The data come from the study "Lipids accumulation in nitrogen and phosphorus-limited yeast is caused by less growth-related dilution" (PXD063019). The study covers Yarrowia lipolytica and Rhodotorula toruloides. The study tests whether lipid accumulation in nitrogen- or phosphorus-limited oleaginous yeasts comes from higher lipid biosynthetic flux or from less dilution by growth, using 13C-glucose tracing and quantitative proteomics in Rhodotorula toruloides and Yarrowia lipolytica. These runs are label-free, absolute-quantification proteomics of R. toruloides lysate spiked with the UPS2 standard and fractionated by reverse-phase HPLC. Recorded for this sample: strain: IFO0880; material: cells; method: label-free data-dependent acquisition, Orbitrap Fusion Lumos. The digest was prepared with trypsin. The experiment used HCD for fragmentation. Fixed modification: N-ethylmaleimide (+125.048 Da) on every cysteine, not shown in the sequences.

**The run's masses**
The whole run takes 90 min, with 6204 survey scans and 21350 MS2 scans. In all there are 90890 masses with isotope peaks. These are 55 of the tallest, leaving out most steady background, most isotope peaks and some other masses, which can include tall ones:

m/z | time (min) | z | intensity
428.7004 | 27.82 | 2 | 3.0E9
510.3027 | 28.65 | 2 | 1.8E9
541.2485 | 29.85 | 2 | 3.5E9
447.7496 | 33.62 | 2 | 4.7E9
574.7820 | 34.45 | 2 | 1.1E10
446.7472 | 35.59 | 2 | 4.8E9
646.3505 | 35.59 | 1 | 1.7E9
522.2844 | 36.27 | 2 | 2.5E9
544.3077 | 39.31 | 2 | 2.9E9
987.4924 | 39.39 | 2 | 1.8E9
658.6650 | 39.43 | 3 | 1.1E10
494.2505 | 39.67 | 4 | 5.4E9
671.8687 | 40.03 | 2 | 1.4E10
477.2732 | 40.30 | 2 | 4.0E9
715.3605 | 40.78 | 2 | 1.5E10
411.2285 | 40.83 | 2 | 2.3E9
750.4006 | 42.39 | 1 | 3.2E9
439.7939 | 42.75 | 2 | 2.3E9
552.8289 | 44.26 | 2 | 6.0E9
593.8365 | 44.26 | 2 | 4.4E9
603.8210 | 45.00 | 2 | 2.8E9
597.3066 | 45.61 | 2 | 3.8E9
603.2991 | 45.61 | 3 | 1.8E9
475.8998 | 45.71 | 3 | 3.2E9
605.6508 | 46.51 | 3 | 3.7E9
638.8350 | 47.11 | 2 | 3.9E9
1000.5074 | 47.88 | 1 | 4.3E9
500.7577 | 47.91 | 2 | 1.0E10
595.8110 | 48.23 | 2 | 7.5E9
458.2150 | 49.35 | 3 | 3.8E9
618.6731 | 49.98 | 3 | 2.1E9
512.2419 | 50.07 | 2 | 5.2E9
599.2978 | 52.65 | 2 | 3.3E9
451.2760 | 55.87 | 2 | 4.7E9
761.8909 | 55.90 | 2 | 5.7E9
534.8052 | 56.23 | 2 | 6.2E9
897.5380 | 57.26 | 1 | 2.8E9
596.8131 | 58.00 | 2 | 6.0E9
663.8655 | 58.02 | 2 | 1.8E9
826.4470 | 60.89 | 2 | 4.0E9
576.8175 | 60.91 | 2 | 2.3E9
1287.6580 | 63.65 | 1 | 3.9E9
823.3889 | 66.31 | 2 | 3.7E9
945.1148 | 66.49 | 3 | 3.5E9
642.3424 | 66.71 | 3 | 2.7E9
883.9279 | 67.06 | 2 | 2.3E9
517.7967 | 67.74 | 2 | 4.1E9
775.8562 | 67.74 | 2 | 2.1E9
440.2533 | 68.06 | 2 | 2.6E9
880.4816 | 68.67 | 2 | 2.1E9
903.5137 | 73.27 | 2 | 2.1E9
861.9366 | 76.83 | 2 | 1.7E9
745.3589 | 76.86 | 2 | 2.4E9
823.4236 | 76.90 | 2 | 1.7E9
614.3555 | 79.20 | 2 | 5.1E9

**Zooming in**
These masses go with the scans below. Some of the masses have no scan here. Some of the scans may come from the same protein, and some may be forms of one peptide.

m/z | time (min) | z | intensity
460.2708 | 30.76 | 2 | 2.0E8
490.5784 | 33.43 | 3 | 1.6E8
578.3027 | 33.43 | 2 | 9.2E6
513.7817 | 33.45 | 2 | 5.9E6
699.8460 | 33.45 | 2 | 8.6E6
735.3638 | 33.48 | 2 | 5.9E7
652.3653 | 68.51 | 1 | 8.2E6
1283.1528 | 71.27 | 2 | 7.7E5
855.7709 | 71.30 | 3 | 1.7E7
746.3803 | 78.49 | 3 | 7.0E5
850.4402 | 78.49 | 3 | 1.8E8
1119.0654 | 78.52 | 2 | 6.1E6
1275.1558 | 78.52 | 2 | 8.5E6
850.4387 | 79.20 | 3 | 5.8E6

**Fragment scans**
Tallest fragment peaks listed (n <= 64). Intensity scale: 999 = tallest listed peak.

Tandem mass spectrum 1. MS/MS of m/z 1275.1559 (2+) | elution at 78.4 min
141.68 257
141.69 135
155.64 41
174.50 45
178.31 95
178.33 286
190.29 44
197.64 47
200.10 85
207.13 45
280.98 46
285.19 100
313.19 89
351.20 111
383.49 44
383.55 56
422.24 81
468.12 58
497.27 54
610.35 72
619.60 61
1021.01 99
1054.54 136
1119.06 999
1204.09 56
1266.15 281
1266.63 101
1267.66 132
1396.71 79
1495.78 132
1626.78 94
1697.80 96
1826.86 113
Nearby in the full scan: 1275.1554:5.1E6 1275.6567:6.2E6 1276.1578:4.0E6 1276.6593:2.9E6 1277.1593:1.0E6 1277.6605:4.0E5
Candidate: AAGLPVTLEATEEGRPMYQLAGFK
How sure: 99%
Source protein: Acyl-CoA N-acyltransferase (FGENESH: predicted gene_3.32, A0A0K3CAZ7)
Marked peaks:
mz,ion
200.10,b3
285.19,a4
313.19,b4
351.20,y3
422.24,y4
610.35,b7
1021.01,y18^2
1054.54,y9
1119.06,y20^2
1266.15,precursor-18^2
1266.63,precursor-17^2
1267.66,y11
1396.71,y12
1495.78,b15
1626.78,y14
1697.80,y15
1826.86,y16

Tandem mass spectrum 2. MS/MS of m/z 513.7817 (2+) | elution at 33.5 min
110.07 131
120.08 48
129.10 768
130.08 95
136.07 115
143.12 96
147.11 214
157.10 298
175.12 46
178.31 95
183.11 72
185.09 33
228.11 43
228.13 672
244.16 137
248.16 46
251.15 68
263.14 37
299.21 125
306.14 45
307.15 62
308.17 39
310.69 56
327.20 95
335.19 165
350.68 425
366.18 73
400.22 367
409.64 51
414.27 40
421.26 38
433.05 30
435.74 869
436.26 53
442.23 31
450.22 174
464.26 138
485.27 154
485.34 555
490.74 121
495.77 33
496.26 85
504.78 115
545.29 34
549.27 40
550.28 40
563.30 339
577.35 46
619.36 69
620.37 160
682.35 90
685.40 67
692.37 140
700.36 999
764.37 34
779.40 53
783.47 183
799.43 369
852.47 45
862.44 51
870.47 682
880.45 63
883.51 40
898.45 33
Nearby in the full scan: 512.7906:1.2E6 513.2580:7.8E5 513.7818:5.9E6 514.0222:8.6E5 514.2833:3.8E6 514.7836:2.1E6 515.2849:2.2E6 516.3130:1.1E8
Candidate: GVAVHLDSTK
How sure: 99%
Source protein: Acyl-CoA N-acyltransferase (FGENESH: predicted gene_3.32, A0A0K3CAZ7)
Marked peaks:
mz,ion
110.07,imm H
129.10,a2
130.08,y1-17
147.11,y1
157.10,b2
228.13,b3
248.16,y2
251.15,HL internal
299.21,a4
308.17,AVH internal
327.20,b4
335.19,y3
350.68,y6^2
366.18,HLD internal
400.22,y7^2
421.26,AVHL internal
435.74,y8^2
436.26,a5
450.22,y4
464.26,b5
485.27,y9^2
504.78,precursor-18^2
545.29,y5-18
563.30,y5
577.35,b6
682.35,y6-18
692.37,b7
700.36,y6
779.40,b8
799.43,y7
862.44,b9-18
870.47,y8
880.45,b9

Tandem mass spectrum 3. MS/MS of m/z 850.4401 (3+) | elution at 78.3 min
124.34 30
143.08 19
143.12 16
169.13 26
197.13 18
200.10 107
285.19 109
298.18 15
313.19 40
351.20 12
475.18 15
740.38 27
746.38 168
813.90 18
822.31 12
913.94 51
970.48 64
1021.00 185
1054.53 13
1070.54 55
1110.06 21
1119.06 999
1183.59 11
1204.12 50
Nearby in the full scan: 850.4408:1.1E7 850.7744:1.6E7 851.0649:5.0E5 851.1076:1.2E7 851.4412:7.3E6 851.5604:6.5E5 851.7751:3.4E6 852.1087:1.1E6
Same neutral mass as scan 1, at another charge and at about the same time. Recurring here: that scan's b3, b4, y3, y9, y18^2 and y20^2.
Candidate: AAGLPVTLEATEEGRPMYQLAGFK
How sure: 90%
Source protein: Acyl-CoA N-acyltransferase (FGENESH: predicted gene_3.32, A0A0K3CAZ7)
Marked peaks:
mz,ion
143.08,b2
169.13,PV-28 internal
197.13,PV internal
200.10,b3
285.19,a4
298.18,PVT internal
313.19,b4
351.20,y3
813.90,y14^2
913.94,y16^2
970.48,y17^2
1021.00,y18^2
1054.53,y9
1070.54,y19^2
1110.06,y20-18^2
1119.06,y20^2
1204.12,y22^2

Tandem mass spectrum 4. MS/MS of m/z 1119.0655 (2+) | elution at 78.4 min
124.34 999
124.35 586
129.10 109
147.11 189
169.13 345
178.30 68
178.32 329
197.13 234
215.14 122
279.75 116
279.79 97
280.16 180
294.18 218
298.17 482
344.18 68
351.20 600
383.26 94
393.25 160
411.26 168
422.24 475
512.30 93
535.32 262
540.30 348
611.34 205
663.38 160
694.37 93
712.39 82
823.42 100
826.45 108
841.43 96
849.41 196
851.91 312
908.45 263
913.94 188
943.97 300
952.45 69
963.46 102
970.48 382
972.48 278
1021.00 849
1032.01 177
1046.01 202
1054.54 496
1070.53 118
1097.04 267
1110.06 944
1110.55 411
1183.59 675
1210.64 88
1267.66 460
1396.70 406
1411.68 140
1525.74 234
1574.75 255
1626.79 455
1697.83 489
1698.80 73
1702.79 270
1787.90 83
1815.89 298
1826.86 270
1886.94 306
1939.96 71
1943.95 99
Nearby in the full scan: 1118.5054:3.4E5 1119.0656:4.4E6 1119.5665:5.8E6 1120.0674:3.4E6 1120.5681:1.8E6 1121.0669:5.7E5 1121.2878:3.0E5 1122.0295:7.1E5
Compared with scan 1, this peptide measures about 312.18 Da lighter. The two peak together, so the shorter may have broken off the longer in the ion source. Shared peaks include scan 1's y4, y9, y11, y12, y14, y15, y16 and y18^2. Moved by the same mass: that scan's b7 to 298.17 (b3 here), b15 to 1183.59 (b11 here).
Candidate: PVTLEATEEGRPMYQLAGFK
How sure: 99%
Source protein: Acyl-CoA N-acyltransferase (FGENESH: predicted gene_3.32, A0A0K3CAZ7)
Marked peaks:
mz,ion
129.10,y1-18
147.11,y1
169.13,a2
197.13,b2
215.14,TL internal
280.16,b3-18
294.18,y2
298.17,b3
344.18,TLE internal
351.20,y3
383.26,a4
393.25,b4-18
411.26,b4
422.24,y4
512.30,a5
535.32,y5
540.30,b5
611.34,b6
663.38,y6
694.37,b7-18
712.39,b7
823.42,b8-18
826.45,y7
841.43,b8
849.41,y15^2
851.91,b15^2
908.45,b16^2
913.94,y16^2
943.97,b17^2
952.45,b9-18
963.46,b18-18^2
970.48,b9
972.48,b18^2
1021.00,y18^2
1046.01,b19^2
1054.54,y9
1070.53,y19^2
1110.06,precursor-18^2
1110.55,precursor-17^2
1183.59,b11
1210.64,y10
1267.66,y11
1396.70,y12
1411.68,b13
1525.74,y13
1574.75,b14
1626.79,y14
1697.83,y15
1702.79,b15
1787.90,a16
1815.89,b16
1826.86,y16
1886.94,b17
1939.96,y17
1943.95,b18

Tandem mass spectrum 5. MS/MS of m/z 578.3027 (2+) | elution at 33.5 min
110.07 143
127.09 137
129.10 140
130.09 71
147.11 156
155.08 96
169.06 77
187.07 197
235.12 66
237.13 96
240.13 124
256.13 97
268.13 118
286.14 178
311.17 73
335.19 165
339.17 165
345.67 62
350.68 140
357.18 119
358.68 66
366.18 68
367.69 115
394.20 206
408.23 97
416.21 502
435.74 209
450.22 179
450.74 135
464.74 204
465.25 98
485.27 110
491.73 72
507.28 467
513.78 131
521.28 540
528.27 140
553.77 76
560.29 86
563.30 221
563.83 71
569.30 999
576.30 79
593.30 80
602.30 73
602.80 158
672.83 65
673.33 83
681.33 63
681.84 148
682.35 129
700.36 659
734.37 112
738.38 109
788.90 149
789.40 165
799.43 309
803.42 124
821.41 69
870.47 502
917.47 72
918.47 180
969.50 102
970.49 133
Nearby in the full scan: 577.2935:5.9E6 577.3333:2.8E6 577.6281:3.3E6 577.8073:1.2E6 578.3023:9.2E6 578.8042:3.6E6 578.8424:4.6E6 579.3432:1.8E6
Compared with scan 2, the neutral mass is about 129.04 Da heavier. The two peak together, so the shorter may have broken off the longer in the ion source. Recurring here: scan 2's y4, y5, y6, y6^2, y7, y8, y8^2 and y9^2. Moved by the same mass: scan 2's b2 to 286.14 (b3 here), b3 to 357.18 (b4 here), b5 to 593.30 (b6 here), b7 to 821.41 (b8 here).
Candidate: EGVAVHLDSTK
How sure: 99%
Source protein: Acyl-CoA N-acyltransferase (FGENESH: predicted gene_3.32, A0A0K3CAZ7)
Marked peaks:
mz,ion
110.07,imm H
129.10,y1-18
130.09,y1-17
147.11,y1
169.06,b2-18
187.07,b2
237.13,VH internal
268.13,b3-18
286.14,b3
335.19,y3
339.17,b4-18
350.68,y6^2
357.18,b4
366.18,HLD internal
435.74,y8^2
450.22,y4
485.27,y9^2
513.78,y10^2
563.30,y5
569.30,precursor-18^2
593.30,b6
682.35,y6-18
700.36,y6
799.43,y7
821.41,b8
870.47,y8

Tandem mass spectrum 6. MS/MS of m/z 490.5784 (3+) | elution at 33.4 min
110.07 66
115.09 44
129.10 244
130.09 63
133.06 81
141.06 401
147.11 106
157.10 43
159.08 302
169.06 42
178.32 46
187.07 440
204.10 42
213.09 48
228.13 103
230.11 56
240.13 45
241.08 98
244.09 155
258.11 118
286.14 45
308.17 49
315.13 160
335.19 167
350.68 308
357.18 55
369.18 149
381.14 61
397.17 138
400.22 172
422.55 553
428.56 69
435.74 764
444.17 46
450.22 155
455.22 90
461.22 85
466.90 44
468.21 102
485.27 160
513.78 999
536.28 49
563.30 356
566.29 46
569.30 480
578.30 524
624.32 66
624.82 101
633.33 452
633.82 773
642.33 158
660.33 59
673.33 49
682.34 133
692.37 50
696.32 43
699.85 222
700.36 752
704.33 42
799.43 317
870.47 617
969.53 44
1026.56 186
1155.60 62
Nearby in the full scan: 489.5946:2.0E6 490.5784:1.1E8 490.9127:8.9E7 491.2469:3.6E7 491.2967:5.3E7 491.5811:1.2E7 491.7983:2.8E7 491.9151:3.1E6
Relative to scan 5, this peptide measures about 314.12 Da heavier. The two peak together, so the shorter may have broken off the longer in the ion source. Shared peaks include scan 5's y5, y6, y6^2, y7, y8, y8^2, y9^2 and y10^2.
Candidate: ADQEGVAVHLDSTK
How sure: 99%
Source protein: Acyl-CoA N-acyltransferase (FGENESH: predicted gene_3.32, A0A0K3CAZ7)
Marked peaks:
mz,ion
110.07,imm H
129.10,y1-18
130.09,y1-17
147.11,y1
157.10,GV internal
159.08,a2
169.06,b2-18
187.07,b2
228.13,GVA internal
230.11,QE-28 internal
244.09,DQ internal
258.11,QE internal
286.14,EGV internal
308.17,AVH internal
315.13,b3
335.19,y3
350.68,y6^2
357.18,EGVA internal
400.22,y7^2
428.56,y12^3
435.74,y8^2
444.17,b4
450.22,y4
466.90,y13^3
485.27,y9^2
513.78,y10^2
563.30,y5
569.30,y11-18^2
578.30,y11^2
633.33,y12-18^2
633.82,y12-17^2
642.33,y12^2
699.85,y13^2
700.36,y6
799.43,y7
870.47,y8
969.53,y9
1026.56,y10
1155.60,y11

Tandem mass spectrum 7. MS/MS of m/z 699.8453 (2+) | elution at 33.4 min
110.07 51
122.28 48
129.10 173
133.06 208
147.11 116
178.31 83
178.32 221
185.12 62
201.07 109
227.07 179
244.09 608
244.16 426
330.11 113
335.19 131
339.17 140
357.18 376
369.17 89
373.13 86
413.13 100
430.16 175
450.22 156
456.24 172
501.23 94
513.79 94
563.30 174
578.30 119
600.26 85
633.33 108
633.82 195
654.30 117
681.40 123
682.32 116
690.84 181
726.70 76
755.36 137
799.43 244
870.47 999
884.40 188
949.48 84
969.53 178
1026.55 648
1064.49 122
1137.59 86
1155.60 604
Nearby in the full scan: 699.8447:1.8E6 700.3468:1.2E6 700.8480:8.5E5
Relative to scan 6, the neutral mass is about 71.04 Da lighter. The two peak together, so the shorter may have broken off the longer in the ion source. Recurring here: scan 6's y4, y5, y7, y8, y9, y10, y11 and y11^2. Moved by the same mass: that scan's b3 to 244.09 (b2 here), b4 to 373.13 (b3 here).
Candidate: DQEGVAVHLDSTK
How sure: 99%
Source protein: Acyl-CoA N-acyltransferase (FGENESH: predicted gene_3.32, A0A0K3CAZ7)
Marked peaks:
mz,ion
110.07,imm H
129.10,y1-18
147.11,y1
227.07,b2-17
244.09,b2
335.19,y3
357.18,EGVA internal
373.13,b3
413.13,b4-17
430.16,b4
450.22,y4
563.30,y5
578.30,y11^2
600.26,b6
633.33,y12-18^2
633.82,y12-17^2
690.84,precursor-18^2
799.43,y7
870.47,y8
949.48,b9
969.53,y9
1026.55,y10
1064.49,b10
1137.59,y11-18
1155.60,y11

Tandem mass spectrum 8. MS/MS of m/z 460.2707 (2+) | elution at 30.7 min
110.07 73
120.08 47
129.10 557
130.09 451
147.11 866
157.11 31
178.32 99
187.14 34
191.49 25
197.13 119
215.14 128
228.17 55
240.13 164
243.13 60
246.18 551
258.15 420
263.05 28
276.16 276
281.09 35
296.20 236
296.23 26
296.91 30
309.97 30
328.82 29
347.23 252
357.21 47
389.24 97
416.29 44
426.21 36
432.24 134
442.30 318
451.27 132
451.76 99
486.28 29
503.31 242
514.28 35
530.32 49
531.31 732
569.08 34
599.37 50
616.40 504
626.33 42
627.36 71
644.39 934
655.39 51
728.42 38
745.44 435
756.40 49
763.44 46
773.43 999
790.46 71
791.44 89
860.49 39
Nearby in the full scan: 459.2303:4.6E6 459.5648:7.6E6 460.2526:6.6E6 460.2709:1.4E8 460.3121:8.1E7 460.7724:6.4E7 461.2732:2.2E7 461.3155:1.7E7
Candidate: RFAGVLEK
How sure: 85%
Alternative assignments: anything else [15%]
Source protein: Acyl-CoA N-acyltransferase (FGENESH: predicted gene_3.32, A0A0K3CAZ7)
Marked peaks:
mz,ion
120.08,imm F
129.10,y1-18
130.09,y1-17
147.11,y1
215.14,LE-28 internal
243.13,LE internal
258.15,y2-18
276.16,y2
389.24,y3
432.24,b4
451.27,precursor-18^2
451.76,precursor-17^2
503.31,a5
514.28,b5-17
531.31,b5
616.40,a6
627.36,b6-17
644.39,b6
745.44,a7
756.40,b7-17
763.44,y7
773.43,b7

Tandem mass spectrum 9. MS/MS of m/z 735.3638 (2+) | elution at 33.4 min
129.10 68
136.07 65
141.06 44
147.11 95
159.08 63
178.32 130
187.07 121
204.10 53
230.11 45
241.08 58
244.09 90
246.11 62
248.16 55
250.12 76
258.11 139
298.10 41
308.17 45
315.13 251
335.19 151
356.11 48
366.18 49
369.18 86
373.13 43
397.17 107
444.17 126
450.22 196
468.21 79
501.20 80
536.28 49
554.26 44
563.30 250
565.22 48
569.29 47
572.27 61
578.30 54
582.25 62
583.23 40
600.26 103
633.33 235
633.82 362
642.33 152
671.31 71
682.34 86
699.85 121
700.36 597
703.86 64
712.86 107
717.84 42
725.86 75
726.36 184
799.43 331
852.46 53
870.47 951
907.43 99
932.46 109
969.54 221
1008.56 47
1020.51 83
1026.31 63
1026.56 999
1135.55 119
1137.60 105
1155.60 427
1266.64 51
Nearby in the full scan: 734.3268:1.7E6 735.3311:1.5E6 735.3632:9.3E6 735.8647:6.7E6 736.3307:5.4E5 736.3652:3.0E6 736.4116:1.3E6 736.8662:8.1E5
Same neutral mass as scan 6, at another charge and at about the same time. The peaks in common include that scan's y7, y8, y9, y10, y11, y11^2, y12^2 and y13^2.
Candidate: ADQEGVAVHLDSTK
How sure: 99%
Source protein: Acyl-CoA N-acyltransferase (FGENESH: predicted gene_3.32, A0A0K3CAZ7)
Marked peaks:
mz,ion
129.10,y1-18
147.11,y1
159.08,a2
187.07,b2
230.11,QE-28 internal
244.09,DQ internal
248.16,y2
258.11,QE internal
298.10,b3-17
308.17,AVH internal
315.13,b3
335.19,y3
366.18,HLD internal
373.13,DQE internal
444.17,b4
450.22,y4
501.20,b5
563.30,y5
569.29,y11-18^2
572.27,a6
578.30,y11^2
582.25,b6-18
583.23,b6-17
600.26,b6
633.33,y12-18^2
633.82,y12-17^2
642.33,y12^2
671.31,b7
699.85,y13^2
700.36,y6
726.36,precursor-18^2
799.43,y7
852.46,y8-18
870.47,y8
907.43,b9
969.54,y9
1008.56,y10-18
1020.51,b10
1026.56,y10
1135.55,b11
1137.60,y11-18
1155.60,y11
1266.64,y12-17

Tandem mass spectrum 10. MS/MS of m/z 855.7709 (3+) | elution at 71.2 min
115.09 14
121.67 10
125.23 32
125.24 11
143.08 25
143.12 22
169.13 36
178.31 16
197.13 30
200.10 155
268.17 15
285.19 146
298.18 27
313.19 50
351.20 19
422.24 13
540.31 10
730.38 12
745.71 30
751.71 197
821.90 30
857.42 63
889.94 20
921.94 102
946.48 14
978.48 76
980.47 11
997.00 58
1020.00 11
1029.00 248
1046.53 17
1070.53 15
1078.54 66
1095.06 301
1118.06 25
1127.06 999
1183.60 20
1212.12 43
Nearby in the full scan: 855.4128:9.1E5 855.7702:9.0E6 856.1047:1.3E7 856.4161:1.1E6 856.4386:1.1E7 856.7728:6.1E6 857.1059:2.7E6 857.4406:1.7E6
Relative to scan 3, this peptide measures about 15.99 Da heavier. Recurring here: that scan's b2, b3, b4 and y3. Moved by the same mass, divided by the ion's charge: scan 3's y9 to 1070.53, y14^2 to 821.90, y16^2 to 921.94, y17^2 to 978.48, y18^2 to 1029.00.
Candidate: AAGLPVTLEATEEGRPM[+15.9949]YQLAGFK
How sure: 99%
Source protein: Acyl-CoA N-acyltransferase (FGENESH: predicted gene_3.32, A0A0K3CAZ7)
Marked peaks:
mz,ion
115.09,a2
143.08,b2
169.13,PV-28 internal
197.13,PV internal
200.10,b3
268.17,y5^2
285.19,a4
298.18,PVT internal
313.19,b4
351.20,y3
422.24,y4
540.31,PVTLE internal
821.90,y14^2
857.42,y15^2
889.94,y16-64^2
921.94,y16^2
946.48,y17-64^2
978.48,y17^2
997.00,y18-64^2
1020.00,y18-18^2
1029.00,y18^2
1046.53,y19-64^2
1070.53,y9
1078.54,y19^2
1095.06,y20-64^2
1118.06,y20-18^2
1127.06,y20^2
1183.60,y21^2
1212.12,y22^2

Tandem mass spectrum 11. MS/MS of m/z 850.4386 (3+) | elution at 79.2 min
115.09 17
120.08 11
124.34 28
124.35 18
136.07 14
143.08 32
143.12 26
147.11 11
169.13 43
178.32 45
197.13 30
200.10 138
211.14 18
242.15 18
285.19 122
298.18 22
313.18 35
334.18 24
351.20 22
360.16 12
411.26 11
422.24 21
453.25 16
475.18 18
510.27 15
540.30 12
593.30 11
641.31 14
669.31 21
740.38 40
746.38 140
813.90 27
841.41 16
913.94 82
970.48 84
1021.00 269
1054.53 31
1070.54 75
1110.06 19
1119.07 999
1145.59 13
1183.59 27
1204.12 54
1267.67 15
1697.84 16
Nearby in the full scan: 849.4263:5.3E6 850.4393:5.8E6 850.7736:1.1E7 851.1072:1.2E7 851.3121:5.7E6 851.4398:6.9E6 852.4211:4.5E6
The same neutral mass as scan 1, at another charge. Recurring here: that scan's b3, b4, y3, y4, y9, y11, y18^2 and y20^2.
Candidate: AAGLPVTLEATEEGRPMYQLAGFK
How sure: 99%
Source protein: Acyl-CoA N-acyltransferase (FGENESH: predicted gene_3.32, A0A0K3CAZ7)
Marked peaks:
mz,ion
115.09,a2
120.08,imm F
136.07,imm Y
143.08,b2
147.11,y1
169.13,PV-28 internal
197.13,PV internal
200.10,b3
211.14,LP internal
242.15,QL internal
285.19,a4
298.18,PVT internal
313.18,b4
334.18,y3-17
351.20,y3
411.26,LPVT internal
422.24,y4
540.30,PVTLE internal
813.90,y14^2
913.94,y16^2
970.48,y17^2
1021.00,y18^2
1054.53,y9
1070.54,y19^2
1110.06,y20-18^2
1119.07,y20^2
1204.12,y22^2
1267.67,y11
1697.84,y15

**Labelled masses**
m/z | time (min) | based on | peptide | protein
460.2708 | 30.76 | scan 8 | RFAGVLEK | Acyl-CoA N-acyltransferase (A0A0K3CAZ7)
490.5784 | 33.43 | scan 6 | ADQEGVAVHLDSTK | Acyl-CoA N-acyltransferase (A0A0K3CAZ7)
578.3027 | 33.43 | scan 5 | EGVAVHLDSTK | Acyl-CoA N-acyltransferase (A0A0K3CAZ7)
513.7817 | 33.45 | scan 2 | GVAVHLDSTK | Acyl-CoA N-acyltransferase (A0A0K3CAZ7)
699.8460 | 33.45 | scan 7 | DQEGVAVHLDSTK | Acyl-CoA N-acyltransferase (A0A0K3CAZ7)
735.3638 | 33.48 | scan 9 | ADQEGVAVHLDSTK | Acyl-CoA N-acyltransferase (A0A0K3CAZ7)
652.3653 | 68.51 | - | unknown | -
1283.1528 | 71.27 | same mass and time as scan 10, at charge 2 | AAGLPVTLEATEEGRPM[+15.9949]YQLAGFK | Acyl-CoA N-acyltransferase (A0A0K3CAZ7)
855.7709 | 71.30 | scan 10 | AAGLPVTLEATEEGRPM[+15.9949]YQLAGFK | Acyl-CoA N-acyltransferase (A0A0K3CAZ7)
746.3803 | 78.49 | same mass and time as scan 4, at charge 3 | PVTLEATEEGRPMYQLAGFK | Acyl-CoA N-acyltransferase (A0A0K3CAZ7)
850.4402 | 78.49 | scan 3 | AAGLPVTLEATEEGRPMYQLAGFK | Acyl-CoA N-acyltransferase (A0A0K3CAZ7)
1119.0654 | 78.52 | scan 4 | PVTLEATEEGRPMYQLAGFK | Acyl-CoA N-acyltransferase (A0A0K3CAZ7)
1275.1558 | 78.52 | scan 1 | AAGLPVTLEATEEGRPMYQLAGFK | Acyl-CoA N-acyltransferase (A0A0K3CAZ7)
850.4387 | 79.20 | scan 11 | AAGLPVTLEATEEGRPMYQLAGFK | Acyl-CoA N-acyltransferase (A0A0K3CAZ7)

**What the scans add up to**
- Scans 1, 2, 3, 4, 5, 6, 7, 8, 9, 10 and 11: 7 peptides of Acyl-CoA N-acyltransferase (FGENESH: predicted gene_3.32, A0A0K3CAZ7). These scans cover residues 151-164, 246-253 and 353-376 of its 402 residues.